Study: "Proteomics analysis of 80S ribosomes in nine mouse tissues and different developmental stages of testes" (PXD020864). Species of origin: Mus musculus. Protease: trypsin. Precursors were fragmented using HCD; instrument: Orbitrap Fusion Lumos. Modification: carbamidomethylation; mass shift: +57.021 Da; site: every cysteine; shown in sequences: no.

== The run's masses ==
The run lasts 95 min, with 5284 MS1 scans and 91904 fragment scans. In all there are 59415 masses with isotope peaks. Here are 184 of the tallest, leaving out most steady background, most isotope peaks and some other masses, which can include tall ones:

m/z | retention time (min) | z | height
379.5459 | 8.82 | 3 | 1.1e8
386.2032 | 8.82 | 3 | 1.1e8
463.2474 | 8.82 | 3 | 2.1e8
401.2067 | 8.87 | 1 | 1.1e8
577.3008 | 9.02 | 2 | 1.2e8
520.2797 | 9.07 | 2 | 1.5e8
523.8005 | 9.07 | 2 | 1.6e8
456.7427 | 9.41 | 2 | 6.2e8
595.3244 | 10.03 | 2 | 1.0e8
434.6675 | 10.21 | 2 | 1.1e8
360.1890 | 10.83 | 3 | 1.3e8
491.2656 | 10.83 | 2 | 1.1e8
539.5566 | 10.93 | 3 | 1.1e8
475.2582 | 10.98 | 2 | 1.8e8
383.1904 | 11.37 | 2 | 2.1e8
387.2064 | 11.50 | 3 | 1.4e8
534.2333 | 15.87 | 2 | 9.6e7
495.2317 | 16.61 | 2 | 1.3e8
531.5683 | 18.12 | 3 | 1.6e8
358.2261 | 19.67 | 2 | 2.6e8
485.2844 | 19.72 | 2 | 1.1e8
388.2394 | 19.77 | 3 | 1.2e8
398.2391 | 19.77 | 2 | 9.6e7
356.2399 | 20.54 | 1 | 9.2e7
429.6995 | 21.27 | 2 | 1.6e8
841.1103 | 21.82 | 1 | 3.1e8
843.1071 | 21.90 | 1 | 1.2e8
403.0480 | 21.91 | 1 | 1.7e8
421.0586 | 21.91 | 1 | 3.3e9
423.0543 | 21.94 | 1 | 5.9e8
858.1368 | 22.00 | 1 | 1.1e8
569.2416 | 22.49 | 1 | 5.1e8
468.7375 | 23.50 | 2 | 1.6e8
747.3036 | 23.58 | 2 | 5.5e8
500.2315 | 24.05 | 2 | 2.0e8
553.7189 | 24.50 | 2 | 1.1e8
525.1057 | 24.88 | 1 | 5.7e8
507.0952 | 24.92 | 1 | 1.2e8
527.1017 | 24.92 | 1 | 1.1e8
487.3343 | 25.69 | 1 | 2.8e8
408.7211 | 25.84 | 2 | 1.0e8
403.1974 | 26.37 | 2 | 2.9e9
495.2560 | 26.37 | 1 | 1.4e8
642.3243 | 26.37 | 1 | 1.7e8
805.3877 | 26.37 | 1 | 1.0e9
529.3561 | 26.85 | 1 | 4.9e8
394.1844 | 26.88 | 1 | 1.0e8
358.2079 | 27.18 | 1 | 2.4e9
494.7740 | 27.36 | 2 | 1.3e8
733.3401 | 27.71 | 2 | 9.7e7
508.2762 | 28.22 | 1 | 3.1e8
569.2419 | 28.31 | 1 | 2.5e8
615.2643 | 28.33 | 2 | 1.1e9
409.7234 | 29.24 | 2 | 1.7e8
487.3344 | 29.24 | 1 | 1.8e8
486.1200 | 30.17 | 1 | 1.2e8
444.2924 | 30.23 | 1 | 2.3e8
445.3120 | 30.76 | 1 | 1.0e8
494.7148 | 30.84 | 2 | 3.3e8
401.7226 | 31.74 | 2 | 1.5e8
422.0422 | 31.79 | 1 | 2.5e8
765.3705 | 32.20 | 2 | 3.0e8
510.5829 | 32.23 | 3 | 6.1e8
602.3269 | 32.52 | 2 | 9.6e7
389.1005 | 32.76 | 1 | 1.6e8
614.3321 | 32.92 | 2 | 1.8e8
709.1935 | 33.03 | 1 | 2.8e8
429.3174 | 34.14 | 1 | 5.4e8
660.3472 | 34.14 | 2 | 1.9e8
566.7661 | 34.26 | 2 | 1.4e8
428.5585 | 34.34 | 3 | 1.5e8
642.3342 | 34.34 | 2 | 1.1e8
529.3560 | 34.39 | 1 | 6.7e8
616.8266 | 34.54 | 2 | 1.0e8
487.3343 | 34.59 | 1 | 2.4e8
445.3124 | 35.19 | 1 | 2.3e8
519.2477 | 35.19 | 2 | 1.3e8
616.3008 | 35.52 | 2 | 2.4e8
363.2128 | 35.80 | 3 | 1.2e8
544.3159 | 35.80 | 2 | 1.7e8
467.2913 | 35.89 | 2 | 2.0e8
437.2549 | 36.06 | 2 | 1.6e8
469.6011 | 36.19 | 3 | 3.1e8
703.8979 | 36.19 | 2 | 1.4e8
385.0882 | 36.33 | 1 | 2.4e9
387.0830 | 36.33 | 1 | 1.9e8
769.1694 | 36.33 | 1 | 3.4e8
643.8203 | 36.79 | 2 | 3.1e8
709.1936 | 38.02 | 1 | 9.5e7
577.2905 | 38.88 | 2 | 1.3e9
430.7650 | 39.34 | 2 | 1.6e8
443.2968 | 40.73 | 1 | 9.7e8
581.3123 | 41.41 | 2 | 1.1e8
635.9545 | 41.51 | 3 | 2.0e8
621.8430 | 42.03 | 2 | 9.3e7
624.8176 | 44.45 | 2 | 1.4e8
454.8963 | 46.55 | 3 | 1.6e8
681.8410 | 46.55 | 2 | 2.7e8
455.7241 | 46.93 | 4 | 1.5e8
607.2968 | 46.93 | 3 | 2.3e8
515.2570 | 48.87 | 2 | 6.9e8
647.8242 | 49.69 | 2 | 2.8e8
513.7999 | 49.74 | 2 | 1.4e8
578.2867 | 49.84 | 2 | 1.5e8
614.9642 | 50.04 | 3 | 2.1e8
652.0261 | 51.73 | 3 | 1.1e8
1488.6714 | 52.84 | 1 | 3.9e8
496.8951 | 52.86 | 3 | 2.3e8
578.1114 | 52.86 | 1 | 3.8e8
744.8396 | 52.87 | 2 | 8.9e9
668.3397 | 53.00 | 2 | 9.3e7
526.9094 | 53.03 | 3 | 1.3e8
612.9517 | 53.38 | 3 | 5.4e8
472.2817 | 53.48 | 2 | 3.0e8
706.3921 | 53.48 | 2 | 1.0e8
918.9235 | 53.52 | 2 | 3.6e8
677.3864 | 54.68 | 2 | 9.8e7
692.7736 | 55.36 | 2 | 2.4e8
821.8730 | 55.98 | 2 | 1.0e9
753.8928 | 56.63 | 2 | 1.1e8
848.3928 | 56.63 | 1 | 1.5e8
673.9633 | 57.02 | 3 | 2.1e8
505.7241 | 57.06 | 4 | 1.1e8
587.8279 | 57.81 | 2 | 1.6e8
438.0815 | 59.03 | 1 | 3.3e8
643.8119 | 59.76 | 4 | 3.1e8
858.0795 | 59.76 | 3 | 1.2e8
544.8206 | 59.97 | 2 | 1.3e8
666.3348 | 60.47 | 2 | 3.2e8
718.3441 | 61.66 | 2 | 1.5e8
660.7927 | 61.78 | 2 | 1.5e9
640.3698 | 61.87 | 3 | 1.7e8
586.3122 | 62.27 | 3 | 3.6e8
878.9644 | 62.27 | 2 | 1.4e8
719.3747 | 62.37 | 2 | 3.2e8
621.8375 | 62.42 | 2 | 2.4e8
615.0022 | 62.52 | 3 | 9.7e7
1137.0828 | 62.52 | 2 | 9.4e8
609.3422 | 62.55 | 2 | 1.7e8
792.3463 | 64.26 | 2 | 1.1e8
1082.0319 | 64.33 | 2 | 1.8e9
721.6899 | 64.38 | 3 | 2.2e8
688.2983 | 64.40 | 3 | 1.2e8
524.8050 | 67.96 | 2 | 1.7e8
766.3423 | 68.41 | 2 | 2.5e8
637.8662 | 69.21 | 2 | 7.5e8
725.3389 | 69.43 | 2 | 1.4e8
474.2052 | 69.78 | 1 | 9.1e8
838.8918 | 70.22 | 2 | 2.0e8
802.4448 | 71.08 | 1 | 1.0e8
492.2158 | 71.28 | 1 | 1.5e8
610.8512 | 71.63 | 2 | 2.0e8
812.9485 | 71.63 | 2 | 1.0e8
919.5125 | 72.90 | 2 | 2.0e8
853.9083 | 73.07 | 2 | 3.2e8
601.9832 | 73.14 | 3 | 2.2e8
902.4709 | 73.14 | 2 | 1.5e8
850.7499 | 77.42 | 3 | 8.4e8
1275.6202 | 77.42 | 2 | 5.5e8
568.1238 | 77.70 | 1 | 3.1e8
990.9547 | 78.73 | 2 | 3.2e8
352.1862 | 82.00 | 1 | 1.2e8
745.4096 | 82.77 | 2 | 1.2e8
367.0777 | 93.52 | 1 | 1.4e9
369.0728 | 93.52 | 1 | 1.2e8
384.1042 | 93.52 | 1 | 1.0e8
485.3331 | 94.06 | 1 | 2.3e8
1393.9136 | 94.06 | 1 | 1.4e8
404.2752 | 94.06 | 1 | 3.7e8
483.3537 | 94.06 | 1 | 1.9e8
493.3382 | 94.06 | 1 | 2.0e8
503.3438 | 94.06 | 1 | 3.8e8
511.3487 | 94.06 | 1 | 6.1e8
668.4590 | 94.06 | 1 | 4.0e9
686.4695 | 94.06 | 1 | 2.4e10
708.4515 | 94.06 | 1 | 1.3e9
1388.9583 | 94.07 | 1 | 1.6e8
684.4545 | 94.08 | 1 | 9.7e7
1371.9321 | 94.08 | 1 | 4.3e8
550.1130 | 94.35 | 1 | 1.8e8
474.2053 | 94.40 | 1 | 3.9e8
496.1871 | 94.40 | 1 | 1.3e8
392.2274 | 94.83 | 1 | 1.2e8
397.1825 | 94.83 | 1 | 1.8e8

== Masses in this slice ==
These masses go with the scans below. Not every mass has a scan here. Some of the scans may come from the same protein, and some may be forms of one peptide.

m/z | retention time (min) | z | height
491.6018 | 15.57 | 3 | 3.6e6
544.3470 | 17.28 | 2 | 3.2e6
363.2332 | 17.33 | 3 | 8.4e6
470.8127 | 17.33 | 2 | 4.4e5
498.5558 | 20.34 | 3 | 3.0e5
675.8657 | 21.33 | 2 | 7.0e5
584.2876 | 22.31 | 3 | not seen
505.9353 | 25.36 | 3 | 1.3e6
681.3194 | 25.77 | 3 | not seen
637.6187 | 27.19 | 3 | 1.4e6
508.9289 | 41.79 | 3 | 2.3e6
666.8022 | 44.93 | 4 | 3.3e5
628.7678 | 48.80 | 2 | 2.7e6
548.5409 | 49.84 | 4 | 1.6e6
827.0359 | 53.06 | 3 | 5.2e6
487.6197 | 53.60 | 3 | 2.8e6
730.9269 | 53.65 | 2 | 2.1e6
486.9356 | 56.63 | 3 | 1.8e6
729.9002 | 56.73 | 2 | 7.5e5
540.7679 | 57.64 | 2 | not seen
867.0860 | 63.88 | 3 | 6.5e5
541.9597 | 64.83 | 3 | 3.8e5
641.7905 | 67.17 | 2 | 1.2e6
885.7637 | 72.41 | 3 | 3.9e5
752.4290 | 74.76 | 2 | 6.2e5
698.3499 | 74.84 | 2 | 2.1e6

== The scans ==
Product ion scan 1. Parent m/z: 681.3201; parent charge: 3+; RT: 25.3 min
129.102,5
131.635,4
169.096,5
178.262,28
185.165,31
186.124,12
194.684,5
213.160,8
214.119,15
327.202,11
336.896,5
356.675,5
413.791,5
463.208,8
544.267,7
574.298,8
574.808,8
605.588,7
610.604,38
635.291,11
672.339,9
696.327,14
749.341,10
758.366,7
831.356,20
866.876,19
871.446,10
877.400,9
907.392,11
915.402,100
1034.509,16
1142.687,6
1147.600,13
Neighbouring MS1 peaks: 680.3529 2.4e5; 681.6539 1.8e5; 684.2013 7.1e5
Putative peptide: VLPACRPNPCQNGGVCSR (0.90)
Peak assignments: {"internal-PA": 169.10, "a(2)": 185.17, "b(2)": 213.16, "internal-GGV": 214.12, "y(16)(3+)": 610.60, "y(6)": 635.29, "internal-PACRPN": 696.33, "y(7)": 749.34, "y(14)(2+)": 831.36, "y(15)(2+)": 866.88, "y(8)": 877.40, "y(16)(2+)": 915.40}

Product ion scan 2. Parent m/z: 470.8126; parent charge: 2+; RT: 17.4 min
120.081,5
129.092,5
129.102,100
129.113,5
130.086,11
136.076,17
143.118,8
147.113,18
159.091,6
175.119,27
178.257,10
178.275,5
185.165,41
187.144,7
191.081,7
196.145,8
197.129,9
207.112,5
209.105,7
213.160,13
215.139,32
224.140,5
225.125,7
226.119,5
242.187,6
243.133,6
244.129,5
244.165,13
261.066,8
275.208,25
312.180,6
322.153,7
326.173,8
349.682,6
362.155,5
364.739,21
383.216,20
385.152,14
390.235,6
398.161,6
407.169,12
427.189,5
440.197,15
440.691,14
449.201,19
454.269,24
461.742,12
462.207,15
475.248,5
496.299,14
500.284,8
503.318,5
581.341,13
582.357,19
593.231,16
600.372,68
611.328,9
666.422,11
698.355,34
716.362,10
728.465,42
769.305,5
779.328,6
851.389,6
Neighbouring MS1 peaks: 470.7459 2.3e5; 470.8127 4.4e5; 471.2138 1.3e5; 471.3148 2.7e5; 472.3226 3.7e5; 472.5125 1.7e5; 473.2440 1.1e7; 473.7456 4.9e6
Putative peptide: VIKPIDKK (0.99)
Peak assignments: {"y(1)-H2O": 129.10, "y(1)-NH3": 130.09, "y(1)": 147.11, "a(2)": 185.17, "b(2)": 213.16, "y(2)": 275.21, "internal-PID": 326.17, "y(6)(2+)": 364.74, "y(3)": 390.24, "internal-KPID": 454.27, "y(4)": 503.32, "y(5)-H2O": 582.36, "y(5)": 600.37, "b(6)": 666.42, "y(6)": 728.47}

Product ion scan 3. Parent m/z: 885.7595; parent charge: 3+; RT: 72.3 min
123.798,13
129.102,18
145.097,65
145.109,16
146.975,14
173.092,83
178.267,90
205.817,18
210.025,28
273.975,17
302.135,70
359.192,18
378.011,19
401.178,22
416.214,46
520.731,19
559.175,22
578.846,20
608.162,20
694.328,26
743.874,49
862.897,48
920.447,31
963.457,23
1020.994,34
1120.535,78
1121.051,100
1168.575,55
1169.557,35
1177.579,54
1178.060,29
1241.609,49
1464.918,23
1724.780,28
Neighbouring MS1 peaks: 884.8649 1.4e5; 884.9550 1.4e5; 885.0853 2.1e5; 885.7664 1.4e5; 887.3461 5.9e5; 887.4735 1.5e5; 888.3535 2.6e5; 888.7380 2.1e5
Putative peptide: TAELSLDQ(deam)FHDKTPYTIMFGPDK (0.50); or TAELSLDQFHDKTPYTIMFGPDK selected as M+1 (0.15)
Peak assignments for the first candidate: {"y(1)-H2O": 129.10, "a(2)": 145.10, "b(2)": 173.09, "b(3)": 302.14, "y(3)": 359.19, "y(4)": 416.21, "y(6)": 694.33, "y(16)(2+)": 963.46, "b(19)(2+)": 1120.54, "y(19)(2+)": 1121.05, "y(10)": 1168.58, "y(20)(2+)": 1177.58}

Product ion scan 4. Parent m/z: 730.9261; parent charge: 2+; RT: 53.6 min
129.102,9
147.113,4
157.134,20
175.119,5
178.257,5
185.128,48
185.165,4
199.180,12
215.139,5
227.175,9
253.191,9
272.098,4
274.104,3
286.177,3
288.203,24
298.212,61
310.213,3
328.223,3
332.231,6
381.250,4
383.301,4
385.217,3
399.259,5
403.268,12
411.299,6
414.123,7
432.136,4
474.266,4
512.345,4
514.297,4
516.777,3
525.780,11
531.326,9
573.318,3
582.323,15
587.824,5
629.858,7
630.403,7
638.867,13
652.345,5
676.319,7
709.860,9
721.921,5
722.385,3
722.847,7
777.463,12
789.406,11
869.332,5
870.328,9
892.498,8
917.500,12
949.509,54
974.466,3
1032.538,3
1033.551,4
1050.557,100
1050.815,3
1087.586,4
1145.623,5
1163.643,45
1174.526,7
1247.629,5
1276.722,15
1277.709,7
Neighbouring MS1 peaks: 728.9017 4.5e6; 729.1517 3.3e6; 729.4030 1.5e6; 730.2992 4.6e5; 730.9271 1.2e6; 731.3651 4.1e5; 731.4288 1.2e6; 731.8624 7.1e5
Putative peptide: ALLLTGDFVQAGKK (0.99)
Peak assignments: {"y(1)-H2O": 129.10, "y(1)": 147.11, "a(2)": 157.13, "b(2)": 185.13, "internal-LL-CO": 199.18, "internal-LT": 215.14, "internal-LL": 227.18, "internal-TGD": 274.10, "b(3)": 298.21, "internal-LLT-H2O": 310.21, "internal-LLT": 328.22, "y(3)": 332.23, "a(4)": 383.30, "internal-QAGK": 385.22, "y(4)": 403.27, "b(4)": 411.30, "b(5)": 512.35, "y(5)-NH3": 514.30, "y(10)-H2O(2+)": 516.78, "y(10)(2+)": 525.78, "y(5)": 531.33, "y(11)-H2O(2+)": 573.32, "y(11)(2+)": 582.32, "y(12)-H2O(2+)": 629.86, "y(12)(2+)": 638.87, "precursor-H2O(2+)": 721.92, "y(7)": 777.46, "y(8)": 892.50, "y(9)": 949.51, "y(10)-H2O": 1032.54, "y(10)": 1050.56, "y(11)-H2O": 1145.62, "y(11)": 1163.64, "y(12)": 1276.72}

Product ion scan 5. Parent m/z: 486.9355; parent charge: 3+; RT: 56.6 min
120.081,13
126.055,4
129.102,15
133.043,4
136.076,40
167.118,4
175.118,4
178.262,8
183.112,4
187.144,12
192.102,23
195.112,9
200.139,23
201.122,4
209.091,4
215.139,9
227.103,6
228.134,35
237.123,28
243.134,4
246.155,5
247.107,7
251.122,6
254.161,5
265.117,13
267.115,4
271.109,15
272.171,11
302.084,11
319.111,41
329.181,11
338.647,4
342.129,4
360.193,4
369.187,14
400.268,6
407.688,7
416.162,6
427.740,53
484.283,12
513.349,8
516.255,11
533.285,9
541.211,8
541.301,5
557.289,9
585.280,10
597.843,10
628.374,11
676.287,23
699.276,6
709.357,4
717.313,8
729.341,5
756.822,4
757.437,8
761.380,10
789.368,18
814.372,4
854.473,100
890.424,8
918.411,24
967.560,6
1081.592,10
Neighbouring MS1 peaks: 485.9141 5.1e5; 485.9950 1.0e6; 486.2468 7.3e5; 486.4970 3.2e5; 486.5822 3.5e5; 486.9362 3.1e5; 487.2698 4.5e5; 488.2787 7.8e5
Putative peptide: YTINIPEDLKPR (0.99)
Peak assignments: {"Imm-Y": 136.08, "y(1)": 175.12, "internal-TI-CO": 187.14, "internal-IN-CO": 200.14, "internal-PE-H2O": 209.09, "internal-TI": 215.14, "internal-PE": 227.10, "internal-IN": 228.13, "a(2)": 237.12, "b(2)-H2O": 247.11, "y(2)-H2O": 254.16, "b(2)": 265.12, "y(2)": 272.17, "internal-TIN": 329.18, "internal-PED": 342.13, "b(3)-H2O": 360.19, "y(3)": 400.27, "y(7)(2+)": 427.74, "y(8)(2+)": 484.28, "y(4)": 513.35, "y(9)(2+)": 541.30, "y(10)(2+)": 597.84, "y(5)": 628.37, "y(7)": 854.47, "y(8)": 967.56, "y(9)": 1081.59}

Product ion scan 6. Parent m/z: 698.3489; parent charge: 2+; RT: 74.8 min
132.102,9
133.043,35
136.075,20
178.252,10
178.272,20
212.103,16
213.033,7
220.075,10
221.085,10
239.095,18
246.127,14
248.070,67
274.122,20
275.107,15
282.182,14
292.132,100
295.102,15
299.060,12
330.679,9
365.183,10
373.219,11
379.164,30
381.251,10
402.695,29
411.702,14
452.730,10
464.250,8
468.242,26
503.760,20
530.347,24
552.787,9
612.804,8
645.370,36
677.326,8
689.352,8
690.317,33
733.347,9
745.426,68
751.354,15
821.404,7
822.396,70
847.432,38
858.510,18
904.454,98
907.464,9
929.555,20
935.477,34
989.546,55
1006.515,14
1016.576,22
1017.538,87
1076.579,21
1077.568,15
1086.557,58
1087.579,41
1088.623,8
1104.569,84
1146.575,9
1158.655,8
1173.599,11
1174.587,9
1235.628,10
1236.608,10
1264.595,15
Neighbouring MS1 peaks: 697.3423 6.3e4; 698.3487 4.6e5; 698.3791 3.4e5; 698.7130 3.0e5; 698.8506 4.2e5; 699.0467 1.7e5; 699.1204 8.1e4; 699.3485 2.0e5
Putative peptide: RFLLDSDGLSCL (0.99)
Peak assignments: {"y(1)": 132.10, "Imm-C(cam)": 133.04, "y(2)-H2O": 274.12, "y(2)": 292.13, "y(3)": 379.16, "b(8)(2+)": 452.73, "b(4)": 530.35, "b(10)(2+)": 552.79, "b(5)": 645.37, "precursor-H2O(2+)": 689.35, "b(7)": 847.43, "b(8)": 904.45, "a(9)": 989.55, "b(9)": 1017.54, "a(10)": 1076.58, "b(10)-H2O": 1086.56, "b(10)": 1104.57, "a(11)": 1236.61, "b(11)": 1264.60}
Another precursor seems to contribute: RYAICSALAASALPALVMSK [z=3] - y(3) 365.18, y(4) 464.25, y(7) 745.43, b(6) 751.35, b(7) 822.40, y(8) 858.51, y(9) 929.56, b(8) 935.48, b(9) 1006.52, y(10) 1016.58, y(12) 1158.66, b(12) 1235.63

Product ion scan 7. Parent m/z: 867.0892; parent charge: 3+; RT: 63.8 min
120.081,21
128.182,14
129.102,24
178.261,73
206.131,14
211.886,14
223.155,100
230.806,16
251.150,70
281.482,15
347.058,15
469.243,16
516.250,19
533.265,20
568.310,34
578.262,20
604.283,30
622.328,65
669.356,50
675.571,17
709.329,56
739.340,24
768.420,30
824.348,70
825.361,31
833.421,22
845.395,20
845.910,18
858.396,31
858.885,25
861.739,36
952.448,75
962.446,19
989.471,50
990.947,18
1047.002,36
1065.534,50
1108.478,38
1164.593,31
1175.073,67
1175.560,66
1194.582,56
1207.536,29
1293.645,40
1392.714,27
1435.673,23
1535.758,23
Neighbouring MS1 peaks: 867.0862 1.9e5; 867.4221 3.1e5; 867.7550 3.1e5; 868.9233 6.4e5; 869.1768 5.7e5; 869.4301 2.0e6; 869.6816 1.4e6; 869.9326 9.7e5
Putative peptide: HIGSINPNCDVVEVIKDGYENAR (0.99)
Peak assignments: {"a(2)": 223.16, "b(2)": 251.15, "y(9)(2+)": 533.27, "b(11)(2+)": 604.28, "b(6)": 622.33, "y(6)": 709.33, "y(7)": 824.35, "b(8)": 833.42, "y(8)": 952.45, "y(17)(2+)": 989.47, "b(19)-H2O(2+)": 1047.00, "y(9)": 1065.53, "b(10)": 1108.48, "y(10)": 1164.59, "y(21)(2+)": 1175.07, "b(11)": 1207.54, "y(11)": 1293.65, "y(12)": 1392.71, "b(13)": 1435.67}

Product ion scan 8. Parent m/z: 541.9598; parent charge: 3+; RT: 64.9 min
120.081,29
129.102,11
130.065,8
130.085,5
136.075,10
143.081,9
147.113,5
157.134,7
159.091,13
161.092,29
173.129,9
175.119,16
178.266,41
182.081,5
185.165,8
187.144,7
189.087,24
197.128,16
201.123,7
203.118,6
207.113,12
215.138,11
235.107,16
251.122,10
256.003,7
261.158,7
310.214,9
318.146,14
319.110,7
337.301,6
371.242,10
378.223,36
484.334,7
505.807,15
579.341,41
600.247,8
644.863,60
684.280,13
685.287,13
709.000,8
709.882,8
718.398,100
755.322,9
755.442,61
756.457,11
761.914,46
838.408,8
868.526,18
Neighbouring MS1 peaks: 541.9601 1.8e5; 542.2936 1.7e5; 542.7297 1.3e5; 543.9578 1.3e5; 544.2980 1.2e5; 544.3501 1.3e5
Putative peptide: TSFMFLRQELPVR (0.99)
Peak assignments: {"Imm-F": 120.08, "a(2)": 161.09, "y(1)": 175.12, "b(2)": 189.09, "internal-PV": 197.13, "internal-SF-CO": 207.11, "internal-SF": 235.11, "internal-FL": 261.16, "internal-LPV": 310.21, "b(3)-H2O": 318.15, "y(3)": 371.24, "y(8)(2+)": 505.81, "y(9)(2+)": 579.34, "y(10)(2+)": 644.86, "y(11)-NH3(2+)": 709.88, "y(11)(2+)": 718.40, "y(12)(2+)": 761.91}

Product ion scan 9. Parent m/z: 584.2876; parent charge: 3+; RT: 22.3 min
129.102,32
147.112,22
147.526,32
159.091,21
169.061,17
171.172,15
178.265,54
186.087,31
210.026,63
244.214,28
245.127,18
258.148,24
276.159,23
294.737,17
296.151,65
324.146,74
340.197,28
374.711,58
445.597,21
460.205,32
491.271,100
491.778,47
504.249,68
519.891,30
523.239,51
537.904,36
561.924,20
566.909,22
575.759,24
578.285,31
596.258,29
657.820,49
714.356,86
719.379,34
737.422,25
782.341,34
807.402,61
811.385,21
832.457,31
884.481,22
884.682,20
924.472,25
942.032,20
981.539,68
Putative peptide: HWIGCGAHLSKPMEK (0.99)
Peak assignments: {"y(1)-H2O": 129.10, "y(1)": 147.11, "Imm-W": 159.09, "y(2)-H2O": 258.15, "y(2)": 276.16, "a(2)": 296.15, "b(2)": 324.15, "b(8)(2+)": 460.21, "y(4)": 504.25, "precursor-H2O(3+)": 578.29, "y(12)(2+)": 657.82, "y(13)(2+)": 714.36, "y(6)": 719.38, "b(7)": 782.34, "y(14)(2+)": 807.40, "y(7)": 832.46}

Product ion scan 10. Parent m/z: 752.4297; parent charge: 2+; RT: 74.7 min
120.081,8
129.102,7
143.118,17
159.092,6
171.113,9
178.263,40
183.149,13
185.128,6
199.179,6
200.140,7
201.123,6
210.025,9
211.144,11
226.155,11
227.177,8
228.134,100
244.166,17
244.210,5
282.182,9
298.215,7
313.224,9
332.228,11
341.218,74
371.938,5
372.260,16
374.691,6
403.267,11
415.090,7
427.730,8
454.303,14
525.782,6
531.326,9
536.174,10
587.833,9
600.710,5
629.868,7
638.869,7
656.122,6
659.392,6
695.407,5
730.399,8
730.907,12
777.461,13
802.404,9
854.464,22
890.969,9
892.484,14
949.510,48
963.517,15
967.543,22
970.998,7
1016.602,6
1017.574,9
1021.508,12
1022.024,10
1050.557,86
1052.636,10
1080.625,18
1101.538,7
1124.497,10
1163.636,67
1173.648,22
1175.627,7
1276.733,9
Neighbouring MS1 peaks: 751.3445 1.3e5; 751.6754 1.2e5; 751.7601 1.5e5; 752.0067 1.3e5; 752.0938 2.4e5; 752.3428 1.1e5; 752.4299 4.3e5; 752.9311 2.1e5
Compared with scan 4, this peptide measures about 43.01 Da heavier. The peaks in common include that scan's y(7), y(8), y(9), y(10), y(10)(2+), y(11), y(12) and y(12)(2+). Moved by the same mass: that scan's b(2) to 228.13, b(3) to 341.22, b(4) to 454.30.
Putative peptide: (carb)-ALLLTGDFVQAGKK (0.85)
Peak assignments: {"Imm-F": 120.08, "y(1)-H2O": 129.10, "internal-LL-CO": 199.18, "a(2)": 200.14, "internal-LL": 227.18, "b(2)": 228.13, "a(3)": 313.22, "y(3)": 332.23, "b(3)": 341.22, "y(4)": 403.27, "b(4)": 454.30, "y(10)(2+)": 525.78, "y(5)": 531.33, "y(12)-H2O(2+)": 629.87, "y(12)(2+)": 638.87, "y(13)(2+)": 695.41, "y(7)": 777.46, "y(8)": 892.48, "y(9)": 949.51, "y(10)": 1050.56, "y(11)": 1163.64, "y(12)": 1276.73}

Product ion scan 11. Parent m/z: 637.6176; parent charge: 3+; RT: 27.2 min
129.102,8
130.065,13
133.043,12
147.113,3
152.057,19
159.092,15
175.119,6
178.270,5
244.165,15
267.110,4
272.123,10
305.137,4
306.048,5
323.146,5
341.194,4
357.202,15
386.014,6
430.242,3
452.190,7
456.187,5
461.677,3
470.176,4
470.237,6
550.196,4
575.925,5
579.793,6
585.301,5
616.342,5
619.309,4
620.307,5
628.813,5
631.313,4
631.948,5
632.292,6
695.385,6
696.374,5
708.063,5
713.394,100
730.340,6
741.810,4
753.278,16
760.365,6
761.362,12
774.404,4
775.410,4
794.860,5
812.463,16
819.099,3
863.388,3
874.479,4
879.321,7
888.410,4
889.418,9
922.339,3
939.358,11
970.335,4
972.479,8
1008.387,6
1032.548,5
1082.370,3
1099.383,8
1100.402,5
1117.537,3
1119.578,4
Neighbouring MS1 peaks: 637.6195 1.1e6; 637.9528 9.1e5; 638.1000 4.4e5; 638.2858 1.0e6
Putative peptide: ANHEADDWCVPSREPK (0.99)
Peak assignments: {"y(1)-H2O": 129.10, "Imm-C(cam)": 133.04, "y(1)": 147.11, "Imm-W": 159.09, "y(2)": 244.17, "internal-HE": 267.11, "b(3)-H2O": 305.14, "b(3)": 323.15, "internal-PSR": 341.19, "y(6)(2+)": 357.20, "b(4)": 452.19, "internal-PSRE": 470.24, "b(9)(2+)": 550.20, "y(14)(3+)": 575.93, "y(9)(2+)": 579.79, "y(5)": 616.34, "precursor-NH3(3+)": 631.95, "y(6)-H2O": 695.39, "y(6)-NH3": 696.37, "y(6)": 713.39, "y(12)(2+)": 730.34, "b(7)": 753.28, "y(13)(2+)": 794.86, "y(7)": 812.46, "y(14)(2+)": 863.39, "b(8)-NH3": 922.34, "b(8)": 939.36, "b(9)-NH3": 1082.37, "b(9)": 1099.38}

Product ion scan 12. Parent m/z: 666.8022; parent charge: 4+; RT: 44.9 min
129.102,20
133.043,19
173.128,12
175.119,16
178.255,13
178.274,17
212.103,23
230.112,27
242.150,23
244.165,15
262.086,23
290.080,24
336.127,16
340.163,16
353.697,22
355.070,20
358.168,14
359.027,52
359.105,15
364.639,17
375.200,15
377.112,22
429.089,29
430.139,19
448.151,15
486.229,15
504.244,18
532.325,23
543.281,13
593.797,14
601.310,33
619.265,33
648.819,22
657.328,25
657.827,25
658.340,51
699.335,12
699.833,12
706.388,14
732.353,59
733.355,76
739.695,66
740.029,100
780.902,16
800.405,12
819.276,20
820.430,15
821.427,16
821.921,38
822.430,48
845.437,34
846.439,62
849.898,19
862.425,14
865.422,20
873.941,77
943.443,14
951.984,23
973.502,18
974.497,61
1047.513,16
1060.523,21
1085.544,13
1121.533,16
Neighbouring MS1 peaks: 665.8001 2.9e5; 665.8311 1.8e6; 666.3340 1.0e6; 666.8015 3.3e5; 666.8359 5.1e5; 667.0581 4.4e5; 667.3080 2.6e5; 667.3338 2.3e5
Putative peptide: CESAPGCGVWQRPMIDNPNYKGK (0.90)
Peak assignments: {"y(1)-H2O": 129.10, "a(1)": 133.04, "a(2)": 262.09, "b(2)": 290.08, "y(6)(2+)": 353.70, "b(3)-H2O": 359.11, "b(3)": 377.11, "b(4)-H2O": 430.14, "b(4)": 448.15, "y(6)": 706.39, "y(19)(3+)": 739.70, "y(19)(3+) 13C": 740.03, "y(13)(2+)": 780.90, "b(8)": 819.28, "y(7)": 820.43, "y(7) 13C": 821.43, "y(14)-NH3(2+)": 865.42, "y(14)(2+)": 873.94, "y(16)(2+)": 951.98}
Another precursor seems to contribute: GATQQILDEAER [z=2] - y(1) 175.12, b(3) 230.11, y(3) 375.20, b(5) 486.23, y(4) 504.24, y(5) 619.27, y(6) 732.35, y(7) 845.44

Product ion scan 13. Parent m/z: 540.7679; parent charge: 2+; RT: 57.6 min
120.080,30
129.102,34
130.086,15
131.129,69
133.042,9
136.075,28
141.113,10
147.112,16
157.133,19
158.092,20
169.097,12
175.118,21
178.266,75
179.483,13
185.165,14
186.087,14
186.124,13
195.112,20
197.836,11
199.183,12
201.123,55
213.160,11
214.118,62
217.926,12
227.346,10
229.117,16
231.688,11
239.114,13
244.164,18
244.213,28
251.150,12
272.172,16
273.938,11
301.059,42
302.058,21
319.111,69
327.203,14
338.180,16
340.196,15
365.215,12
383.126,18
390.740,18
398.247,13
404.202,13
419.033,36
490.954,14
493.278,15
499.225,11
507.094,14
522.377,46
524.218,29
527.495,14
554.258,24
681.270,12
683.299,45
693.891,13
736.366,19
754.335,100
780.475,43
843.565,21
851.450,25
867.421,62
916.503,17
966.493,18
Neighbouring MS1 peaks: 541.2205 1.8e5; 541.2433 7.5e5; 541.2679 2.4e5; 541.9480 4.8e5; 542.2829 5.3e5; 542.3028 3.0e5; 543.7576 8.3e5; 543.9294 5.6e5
Putative peptide: (carb)-AVLAESYER (0.85)
Peak assignments: {"Imm-Y": 136.08, "y(1)-NH3": 158.09, "y(1)": 175.12, "a(2)": 186.12, "b(2)": 214.12, "b(3)": 327.20, "y(4)": 554.26, "y(5)": 683.30, "y(6)": 754.34, "y(7)": 867.42, "y(8)": 966.49}

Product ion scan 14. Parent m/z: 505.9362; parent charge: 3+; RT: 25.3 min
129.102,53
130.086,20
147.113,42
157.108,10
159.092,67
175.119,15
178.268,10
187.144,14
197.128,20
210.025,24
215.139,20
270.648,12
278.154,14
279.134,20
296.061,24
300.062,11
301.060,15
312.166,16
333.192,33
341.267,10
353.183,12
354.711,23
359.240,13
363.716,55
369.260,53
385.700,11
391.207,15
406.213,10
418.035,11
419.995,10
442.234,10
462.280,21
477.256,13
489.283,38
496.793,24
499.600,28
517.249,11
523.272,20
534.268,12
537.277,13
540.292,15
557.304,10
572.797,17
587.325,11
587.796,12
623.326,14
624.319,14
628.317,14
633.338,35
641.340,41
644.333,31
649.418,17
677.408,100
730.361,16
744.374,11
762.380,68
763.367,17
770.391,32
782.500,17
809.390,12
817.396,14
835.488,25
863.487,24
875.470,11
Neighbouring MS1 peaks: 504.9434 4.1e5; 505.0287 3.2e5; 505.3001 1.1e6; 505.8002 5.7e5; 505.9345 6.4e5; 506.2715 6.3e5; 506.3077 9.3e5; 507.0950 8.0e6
Putative peptide: (carb)-RKPDTIEVQQMK (0.55); or RK(carb)PDTIEVQQMK (0.30)
Peak assignments for the first candidate: {"y(1)-H2O": 129.10, "y(1)-NH3": 130.09, "y(1)": 147.11, "b(4)(2+)": 270.65, "y(2)": 278.15, "b(5)-H2O(2+)": 312.17, "y(3)": 406.21, "b(7)(2+)": 442.23, "y(4)-NH3": 517.25, "y(4)": 534.27, "y(9)-H2O(2+)": 537.28, "b(4)": 540.29, "b(5)-H2O": 623.33, "b(5)-NH3": 624.32, "y(5)": 633.34, "b(5)": 641.34, "y(6)-H2O": 744.37, "y(6)": 762.38, "y(7)": 875.47}

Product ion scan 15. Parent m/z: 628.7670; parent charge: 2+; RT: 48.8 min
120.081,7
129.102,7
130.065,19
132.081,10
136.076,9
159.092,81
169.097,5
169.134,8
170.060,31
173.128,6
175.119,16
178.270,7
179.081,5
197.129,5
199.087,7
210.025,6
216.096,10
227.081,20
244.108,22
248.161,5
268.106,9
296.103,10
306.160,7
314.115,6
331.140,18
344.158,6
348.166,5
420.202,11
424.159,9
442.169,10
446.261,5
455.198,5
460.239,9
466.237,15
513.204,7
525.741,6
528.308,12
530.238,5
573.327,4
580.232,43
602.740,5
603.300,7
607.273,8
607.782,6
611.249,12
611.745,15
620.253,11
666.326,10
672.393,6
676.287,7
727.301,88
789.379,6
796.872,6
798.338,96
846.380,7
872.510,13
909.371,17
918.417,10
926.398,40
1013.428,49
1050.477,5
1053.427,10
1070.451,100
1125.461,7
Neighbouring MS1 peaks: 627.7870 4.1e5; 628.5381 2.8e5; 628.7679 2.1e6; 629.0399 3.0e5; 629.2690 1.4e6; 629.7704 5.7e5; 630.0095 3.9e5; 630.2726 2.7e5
Putative peptide: WGSQAFCNMR (0.99)
Peak assignments: {"Imm-F": 120.08, "Imm-W": 159.09, "y(1)": 175.12, "internal-SQ": 216.10, "b(2)": 244.11, "y(2)": 306.16, "b(3)": 331.14, "internal-GSQA": 344.16, "y(3)": 420.20, "b(4)-NH3": 442.17, "b(5)-NH3": 513.20, "b(5)": 530.24, "y(4)": 580.23, "precursor-NH3(2+)": 620.25, "y(5)": 727.30, "y(6)": 798.34, "y(7)-NH3": 909.37, "y(7)": 926.40, "y(8)": 1013.43, "y(9)-NH3": 1053.43, "y(9)": 1070.45}

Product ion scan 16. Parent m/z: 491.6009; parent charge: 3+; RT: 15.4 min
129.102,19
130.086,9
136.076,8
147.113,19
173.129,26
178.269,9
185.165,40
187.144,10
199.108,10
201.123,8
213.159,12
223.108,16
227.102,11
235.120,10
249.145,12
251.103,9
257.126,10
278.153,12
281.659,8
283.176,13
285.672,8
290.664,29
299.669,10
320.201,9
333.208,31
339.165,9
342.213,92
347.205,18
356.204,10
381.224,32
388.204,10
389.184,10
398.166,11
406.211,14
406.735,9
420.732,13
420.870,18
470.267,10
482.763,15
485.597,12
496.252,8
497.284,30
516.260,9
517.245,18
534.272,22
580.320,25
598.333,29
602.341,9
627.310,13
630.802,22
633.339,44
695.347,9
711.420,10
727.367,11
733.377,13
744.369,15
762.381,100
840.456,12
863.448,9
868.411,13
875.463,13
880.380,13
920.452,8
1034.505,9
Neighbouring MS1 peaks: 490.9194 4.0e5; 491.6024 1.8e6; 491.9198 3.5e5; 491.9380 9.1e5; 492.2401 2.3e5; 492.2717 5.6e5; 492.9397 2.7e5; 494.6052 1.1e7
Putative peptide: RKPDTIEVQQMK (0.99)
Peak assignments: {"y(1)-H2O": 129.10, "y(1)-NH3": 130.09, "y(1)": 147.11, "b(4)(2+)": 249.15, "internal-QQ": 257.13, "y(2)": 278.15, "b(5)-H2O(2+)": 290.66, "b(5)(2+)": 299.67, "b(6)-H2O(2+)": 347.21, "y(3)-H2O": 388.20, "y(3)-NH3": 389.18, "y(3)": 406.21, "b(7)(2+)": 420.73, "b(8)(2+)": 470.27, "precursor-H2O(3+)": 485.60, "b(4)": 497.28, "y(4)-H2O": 516.26, "y(4)-NH3": 517.25, "y(4)": 534.27, "b(5)-H2O": 580.32, "b(5)": 598.33, "y(5)": 633.34, "b(6)": 711.42, "y(6)-H2O": 744.37, "y(6)": 762.38, "b(7)": 840.46, "y(7)": 875.46}
Another precursor seems to contribute: VIPENGPAAQDPHK [z=3] - b(2) 213.16, y(3) 381.22, y(4) 496.25, y(6) 695.35, y(9) 920.45, y(10) 1034.51

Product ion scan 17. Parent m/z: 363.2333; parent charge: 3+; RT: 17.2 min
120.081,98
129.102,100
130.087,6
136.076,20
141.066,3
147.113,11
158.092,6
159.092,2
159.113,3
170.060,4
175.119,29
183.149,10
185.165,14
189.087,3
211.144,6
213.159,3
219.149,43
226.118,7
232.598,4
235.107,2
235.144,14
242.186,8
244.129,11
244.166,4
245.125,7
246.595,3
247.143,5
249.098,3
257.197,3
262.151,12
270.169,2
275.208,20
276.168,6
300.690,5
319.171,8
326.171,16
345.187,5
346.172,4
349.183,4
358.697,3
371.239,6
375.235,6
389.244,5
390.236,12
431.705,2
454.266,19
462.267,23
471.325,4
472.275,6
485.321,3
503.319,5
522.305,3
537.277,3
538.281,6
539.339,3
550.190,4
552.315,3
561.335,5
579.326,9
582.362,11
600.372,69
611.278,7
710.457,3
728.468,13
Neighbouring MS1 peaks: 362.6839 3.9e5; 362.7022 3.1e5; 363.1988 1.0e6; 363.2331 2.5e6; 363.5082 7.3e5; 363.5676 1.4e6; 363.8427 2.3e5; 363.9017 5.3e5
Relative to scan 2, the neutral mass is about 147.07 Da heavier. The two peak together, so the shorter may have broken off the longer in the ion source. Shared peaks include that scan's y(1), y(2), y(3), y(4), y(5) and y(6).
Putative peptide: FVIKPIDKK (0.99)
Peak assignments: {"Imm-F": 120.08, "y(1)-H2O": 129.10, "y(1)-NH3": 130.09, "y(1)": 147.11, "internal-PI-CO": 183.15, "internal-VI-CO": 185.17, "internal-PI": 211.14, "internal-VI": 213.16, "a(2)": 219.15, "internal-IK": 242.19, "internal-DK": 244.13, "b(2)": 247.14, "y(2)-H2O": 257.20, "y(2)": 275.21, "y(5)(2+)": 300.69, "internal-PID": 326.17, "y(3)": 390.24, "internal-KPID": 454.27, "y(4)": 503.32, "y(5)-H2O": 582.36, "y(5)": 600.37, "y(6)-H2O": 710.46, "y(6)": 728.47}

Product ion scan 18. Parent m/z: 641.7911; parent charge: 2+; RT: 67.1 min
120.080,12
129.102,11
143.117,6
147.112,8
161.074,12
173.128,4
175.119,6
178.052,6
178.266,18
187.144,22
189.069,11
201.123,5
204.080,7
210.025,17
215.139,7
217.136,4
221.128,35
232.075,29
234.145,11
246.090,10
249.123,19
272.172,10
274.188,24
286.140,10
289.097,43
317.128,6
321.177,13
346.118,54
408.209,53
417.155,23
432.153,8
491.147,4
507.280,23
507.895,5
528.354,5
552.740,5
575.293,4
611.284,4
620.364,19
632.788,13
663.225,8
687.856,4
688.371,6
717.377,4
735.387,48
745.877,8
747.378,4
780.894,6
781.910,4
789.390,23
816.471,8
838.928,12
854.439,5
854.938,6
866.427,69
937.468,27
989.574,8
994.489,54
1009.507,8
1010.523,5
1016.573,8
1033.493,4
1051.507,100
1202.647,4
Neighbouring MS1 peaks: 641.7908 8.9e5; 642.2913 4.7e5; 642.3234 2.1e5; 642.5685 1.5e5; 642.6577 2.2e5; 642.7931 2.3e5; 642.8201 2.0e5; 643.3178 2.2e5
Putative peptide: (carb)-GMGGAMDLVSSSK (0.90)
Peak assignments: {"y(1)-H2O": 129.10, "y(1)": 147.11, "internal-MG-CO": 161.07, "internal-MG": 189.07, "a(2)": 204.08, "b(2)": 232.08, "y(2)": 234.15, "internal-MGG": 246.09, "b(3)": 289.10, "internal-MGGA": 317.13, "y(3)": 321.18, "b(4)": 346.12, "y(4)": 408.21, "b(5)": 417.16, "y(5)": 507.28, "y(6)": 620.36, "precursor-H2O(2+)": 632.79, "b(7)": 663.23, "y(7)-H2O": 717.38, "y(7)": 735.39, "y(8)": 866.43, "y(9)": 937.47, "y(10)": 994.49, "y(11)-H2O": 1033.49, "y(11)": 1051.51}

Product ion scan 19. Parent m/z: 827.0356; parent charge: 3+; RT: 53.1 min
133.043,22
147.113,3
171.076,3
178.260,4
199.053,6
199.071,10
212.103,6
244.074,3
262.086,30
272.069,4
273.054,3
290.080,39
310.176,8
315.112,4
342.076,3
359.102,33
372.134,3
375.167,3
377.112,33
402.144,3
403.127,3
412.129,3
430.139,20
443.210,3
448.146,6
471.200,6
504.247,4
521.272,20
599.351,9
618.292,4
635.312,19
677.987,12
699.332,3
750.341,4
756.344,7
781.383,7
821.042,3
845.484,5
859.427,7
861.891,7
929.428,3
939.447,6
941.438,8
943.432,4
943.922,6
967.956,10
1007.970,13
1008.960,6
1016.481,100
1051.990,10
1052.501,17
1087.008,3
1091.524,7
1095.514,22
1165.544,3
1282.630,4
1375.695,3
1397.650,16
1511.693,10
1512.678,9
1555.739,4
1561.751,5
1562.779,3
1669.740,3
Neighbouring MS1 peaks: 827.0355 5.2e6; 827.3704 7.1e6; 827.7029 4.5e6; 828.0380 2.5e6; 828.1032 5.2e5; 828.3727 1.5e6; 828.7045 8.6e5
Compared with scan 12, this peptide measures about 185.09 Da lighter. The peaks in common include scan 12's b(2), b(3) and b(4). Moved by the same mass, divided by the ion's charge: scan 12's y(14)(2+) to 781.38 (y(12)(2+) here), y(16)(2+) to 859.43 (y(14)(2+) here).
Putative peptide: CESAPGCGVWQRPMIDNPNYK (0.99)
Peak assignments: {"a(1)": 133.04, "y(1)": 147.11, "internal-NP": 212.10, "a(2)": 262.09, "b(2)-H2O": 272.07, "b(2)": 290.08, "y(2)": 310.18, "internal-PGC": 315.11, "b(3)-H2O": 359.10, "internal-PGCG": 372.13, "internal-PNY": 375.17, "b(3)": 377.11, "b(4)-H2O": 430.14, "b(4)": 448.15, "internal-PGCGV": 471.20, "y(4)-NH3": 504.25, "y(4)": 521.27, "y(5)-NH3": 618.29, "y(5)": 635.31, "y(6)": 750.34, "y(12)(2+)": 781.38, "y(14)(2+)": 859.43, "y(15)(2+)": 939.45, "y(16)(2+)": 967.96, "y(17)-NH3(2+)": 1007.97, "y(17)(2+)": 1016.48, "y(18)(2+)": 1051.99, "y(19)-NH3(2+)": 1087.01, "y(9)": 1091.52, "y(19)(2+)": 1095.51, "y(12)": 1561.75}

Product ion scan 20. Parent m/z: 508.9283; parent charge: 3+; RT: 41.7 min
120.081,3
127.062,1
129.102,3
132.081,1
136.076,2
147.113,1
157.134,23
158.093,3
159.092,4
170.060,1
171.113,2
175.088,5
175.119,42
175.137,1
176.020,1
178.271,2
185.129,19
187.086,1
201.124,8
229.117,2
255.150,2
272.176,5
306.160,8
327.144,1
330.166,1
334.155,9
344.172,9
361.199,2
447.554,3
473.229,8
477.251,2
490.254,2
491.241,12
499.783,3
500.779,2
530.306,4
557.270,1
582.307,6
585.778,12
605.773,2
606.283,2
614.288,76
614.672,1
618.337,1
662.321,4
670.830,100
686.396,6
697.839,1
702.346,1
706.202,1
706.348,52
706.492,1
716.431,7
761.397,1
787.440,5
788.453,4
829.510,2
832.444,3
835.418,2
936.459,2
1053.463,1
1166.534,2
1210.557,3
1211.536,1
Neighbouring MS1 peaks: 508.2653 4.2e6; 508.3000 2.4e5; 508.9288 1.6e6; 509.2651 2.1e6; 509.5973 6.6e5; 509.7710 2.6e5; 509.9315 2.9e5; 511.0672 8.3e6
Putative peptide: LALGGCTNRPFYR (0.99)
Peak assignments: {"Imm-F": 120.08, "Imm-Y": 136.08, "a(2)": 157.13, "y(1)-NH3": 158.09, "internal-LG": 171.11, "y(1)": 175.12, "b(2)": 185.13, "y(11)(3+)": 447.55, "y(7)(2+)": 477.25, "y(8)(2+)": 557.27, "y(4)": 582.31, "y(9)(2+)": 585.78, "y(10)-NH3(2+)": 605.77, "y(10)(2+)": 614.29, "y(11)-NH3(2+)": 662.32, "y(11)(2+)": 670.83, "y(12)-NH3(2+)": 697.84, "y(12)(2+)": 706.35, "y(6)-NH3": 835.42}

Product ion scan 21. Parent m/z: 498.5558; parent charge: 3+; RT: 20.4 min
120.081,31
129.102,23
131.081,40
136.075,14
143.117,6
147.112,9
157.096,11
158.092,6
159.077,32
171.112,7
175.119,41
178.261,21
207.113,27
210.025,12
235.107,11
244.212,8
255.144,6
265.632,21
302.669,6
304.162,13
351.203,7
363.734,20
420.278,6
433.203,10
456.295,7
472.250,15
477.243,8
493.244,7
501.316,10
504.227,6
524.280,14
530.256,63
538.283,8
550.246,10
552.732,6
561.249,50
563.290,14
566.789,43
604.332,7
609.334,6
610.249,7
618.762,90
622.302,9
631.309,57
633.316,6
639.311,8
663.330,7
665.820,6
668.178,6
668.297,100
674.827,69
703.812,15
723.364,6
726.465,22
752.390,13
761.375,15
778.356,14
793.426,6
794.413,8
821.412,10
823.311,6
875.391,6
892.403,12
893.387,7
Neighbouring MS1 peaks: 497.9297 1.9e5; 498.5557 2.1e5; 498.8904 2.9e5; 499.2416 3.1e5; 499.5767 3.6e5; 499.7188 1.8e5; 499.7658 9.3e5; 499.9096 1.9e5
Putative peptide: SAVDNCQDSWRR (0.99)
Peak assignments: {"a(2)": 131.08, "y(1)-NH3": 158.09, "b(2)": 159.08, "y(1)": 175.12, "y(4)(2+)": 302.67, "y(7)(2+)": 504.23, "y(8)-NH3(2+)": 552.73, "y(8)(2+)": 561.25, "y(4)": 604.33, "y(9)-NH3(2+)": 610.25, "y(9)(2+)": 618.76, "y(10)(2+)": 668.30, "y(11)(2+)": 703.81}

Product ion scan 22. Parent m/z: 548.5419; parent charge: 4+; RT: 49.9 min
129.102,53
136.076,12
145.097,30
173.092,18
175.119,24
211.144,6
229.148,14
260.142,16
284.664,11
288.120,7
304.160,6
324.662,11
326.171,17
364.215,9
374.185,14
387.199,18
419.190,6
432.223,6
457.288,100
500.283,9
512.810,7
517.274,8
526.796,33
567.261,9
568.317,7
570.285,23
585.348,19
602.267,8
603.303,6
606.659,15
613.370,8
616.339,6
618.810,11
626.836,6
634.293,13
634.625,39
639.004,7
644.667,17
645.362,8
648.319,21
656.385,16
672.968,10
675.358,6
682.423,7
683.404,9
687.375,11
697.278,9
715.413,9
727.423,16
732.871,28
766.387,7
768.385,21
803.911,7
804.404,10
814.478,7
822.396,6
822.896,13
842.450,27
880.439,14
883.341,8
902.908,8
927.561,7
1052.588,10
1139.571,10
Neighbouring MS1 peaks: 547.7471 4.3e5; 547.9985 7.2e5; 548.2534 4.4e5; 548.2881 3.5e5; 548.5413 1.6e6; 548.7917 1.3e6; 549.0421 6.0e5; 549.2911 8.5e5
Putative peptide: MKNPFAHLAEPLDAAQPGKR (0.99)
Peak assignments: {"y(1)": 175.12, "internal-PL": 211.14, "y(4)(2+)": 229.15, "b(2)": 260.14, "y(5)-NH3(2+)": 284.66, "internal-PLD": 326.17, "y(7)(2+)": 364.22, "b(3)": 374.19, "y(4)": 457.29, "y(10)(2+)": 526.80, "y(5)-NH3": 568.32, "b(10)(2+)": 570.29, "y(5)": 585.35, "y(17)(3+)": 606.66, "b(11)(2+)": 618.81, "y(12)(2+)": 626.84, "y(18)(3+)": 644.67, "y(6)": 656.39, "b(12)(2+)": 675.36, "y(19)(3+)": 687.38, "y(7)": 727.42, "b(13)(2+)": 732.87, "b(14)(2+)": 768.39, "b(15)(2+)": 803.91, "y(8)": 842.45, "y(10)": 1052.59, "b(10)": 1139.57}

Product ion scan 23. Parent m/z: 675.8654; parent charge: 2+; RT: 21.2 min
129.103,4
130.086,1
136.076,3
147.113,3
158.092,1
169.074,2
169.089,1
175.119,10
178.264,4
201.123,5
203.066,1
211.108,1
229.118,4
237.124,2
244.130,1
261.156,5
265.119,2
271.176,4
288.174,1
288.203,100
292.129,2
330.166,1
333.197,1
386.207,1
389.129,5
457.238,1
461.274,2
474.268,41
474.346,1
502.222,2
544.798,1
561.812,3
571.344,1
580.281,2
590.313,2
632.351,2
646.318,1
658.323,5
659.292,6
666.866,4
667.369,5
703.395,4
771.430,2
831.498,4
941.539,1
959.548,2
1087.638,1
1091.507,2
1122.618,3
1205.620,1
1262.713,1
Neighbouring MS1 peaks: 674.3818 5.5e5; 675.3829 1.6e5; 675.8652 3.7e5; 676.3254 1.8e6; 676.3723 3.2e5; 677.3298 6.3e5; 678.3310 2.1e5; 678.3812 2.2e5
Putative peptide: EVYQKIETVNK (0.99)
Peak assignments: {"y(1)-H2O": 129.10, "y(1)-NH3": 130.09, "Imm-Y": 136.08, "y(1)": 147.11, "a(2)": 201.12, "b(2)-H2O": 211.11, "b(2)": 229.12, "y(2)-NH3": 244.13, "y(2)": 261.16, "y(4)": 461.27, "b(4)-H2O": 502.22, "y(9)(2+)": 561.81, "y(5)": 590.31, "precursor-H2O(2+)": 666.87, "precursor-H2O(2+) 13C": 667.37, "y(6)": 703.40, "y(7)": 831.50, "y(8)-H2O": 941.54, "y(8)": 959.55, "y(9)": 1122.62}

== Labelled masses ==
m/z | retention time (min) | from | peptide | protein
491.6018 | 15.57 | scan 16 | RKPDTIEVQQMK | Msn (or a close relative)
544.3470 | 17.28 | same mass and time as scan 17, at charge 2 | FVIKPIDKK | Msn (or a close relative)
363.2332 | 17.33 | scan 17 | FVIKPIDKK | Msn (or a close relative)
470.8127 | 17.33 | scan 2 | VIKPIDKK | Msn (or a close relative)
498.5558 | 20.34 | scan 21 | SAVDNCQDSWRR | Pgd
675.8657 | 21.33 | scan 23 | EVYQKIETVNK | Aco1
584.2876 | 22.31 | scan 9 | HWIGCGAHLSKPMEK | Mrps16
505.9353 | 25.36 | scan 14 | (carb)-RKPDTIEVQQMK (site uncertain) | Msn (or a close relative)
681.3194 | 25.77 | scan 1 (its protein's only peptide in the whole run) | VLPACRPNPCQNGGVCSR | Habp2 (rests on one peptide)
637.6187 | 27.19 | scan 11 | ANHEADDWCVPSREPK | Pdk1
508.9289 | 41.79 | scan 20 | LALGGCTNRPFYR | Mrps16
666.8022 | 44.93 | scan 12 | CESAPGCGVWQRPMIDNPNYKGK | Canx
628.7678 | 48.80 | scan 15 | WGSQAFCNMR | Aco1
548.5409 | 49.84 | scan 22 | MKNPFAHLAEPLDAAQPGKR | Aco1
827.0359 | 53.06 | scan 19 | CESAPGCGVWQRPMIDNPNYK | Canx
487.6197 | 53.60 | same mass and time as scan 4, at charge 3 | ALLLTGDFVQAGKK | Mrpl46
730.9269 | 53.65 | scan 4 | ALLLTGDFVQAGKK | Mrpl46
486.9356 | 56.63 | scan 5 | YTINIPEDLKPR | Aco1
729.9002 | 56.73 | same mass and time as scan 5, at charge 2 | YTINIPEDLKPR | Aco1
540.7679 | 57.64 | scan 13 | (carb)-AVLAESYER | Aco1
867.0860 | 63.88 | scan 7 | HIGSINPNCDVVEVIKDGYENAR | Pdk1
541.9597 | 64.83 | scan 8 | TSFMFLRQELPVR | Pdk1
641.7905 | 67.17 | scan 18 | (carb)-GMGGAMDLVSSSK | Oxct1
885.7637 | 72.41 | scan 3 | TAELSLDQ(deam)FHDKTPYTIMFGPDK (only a guess) | Canx, if the peptide is right
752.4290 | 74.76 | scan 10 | (carb)-ALLLTGDFVQAGKK | Mrpl46
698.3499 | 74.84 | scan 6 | RFLLDSDGLSCL | Mrpl46

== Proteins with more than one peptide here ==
- Scans 2, 14, 16 and 17: 3 peptides of Moesin (Msn, P26041). These scans cover residues 255-263 and 295-306 of its 577 residues. Each could also come from a close relative.
- Scans 4, 6 and 10: 2 peptides of Large ribosomal subunit protein mL46 (Mrpl46, Q9EQI8). These scans cover residues 234-247 and 272-283 of its 283 residues.
- Scans 5, 13, 15, 22 and 23: 5 peptides of Cytoplasmic aconitate hydratase (Aco1, P28271). These scans cover residues 1-20, 159-168, 611-621, 794-802 and 835-846 of its 889 residues.
- Scans 7, 8 and 11: 3 peptides of [Pyruvate dehydrogenase (acetyl-transferring)] kinase isozyme 1, mitochondrial (Pdk1, Q8BFP9). These scans cover residues 74-86, 213-235 and 411-426 of its 434 residues.
- Scans 9 and 20: 2 peptides of Small ribosomal subunit protein bS16m (Mrps16, Q9CPX7). These scans cover residues 21-33 and 75-89 of its 135 residues.
- Scans 12 and 19: 2 peptides of Calnexin (Canx, P35564). These scans cover residues 361-383 of its 591 residues. Scan 3 may belong here too.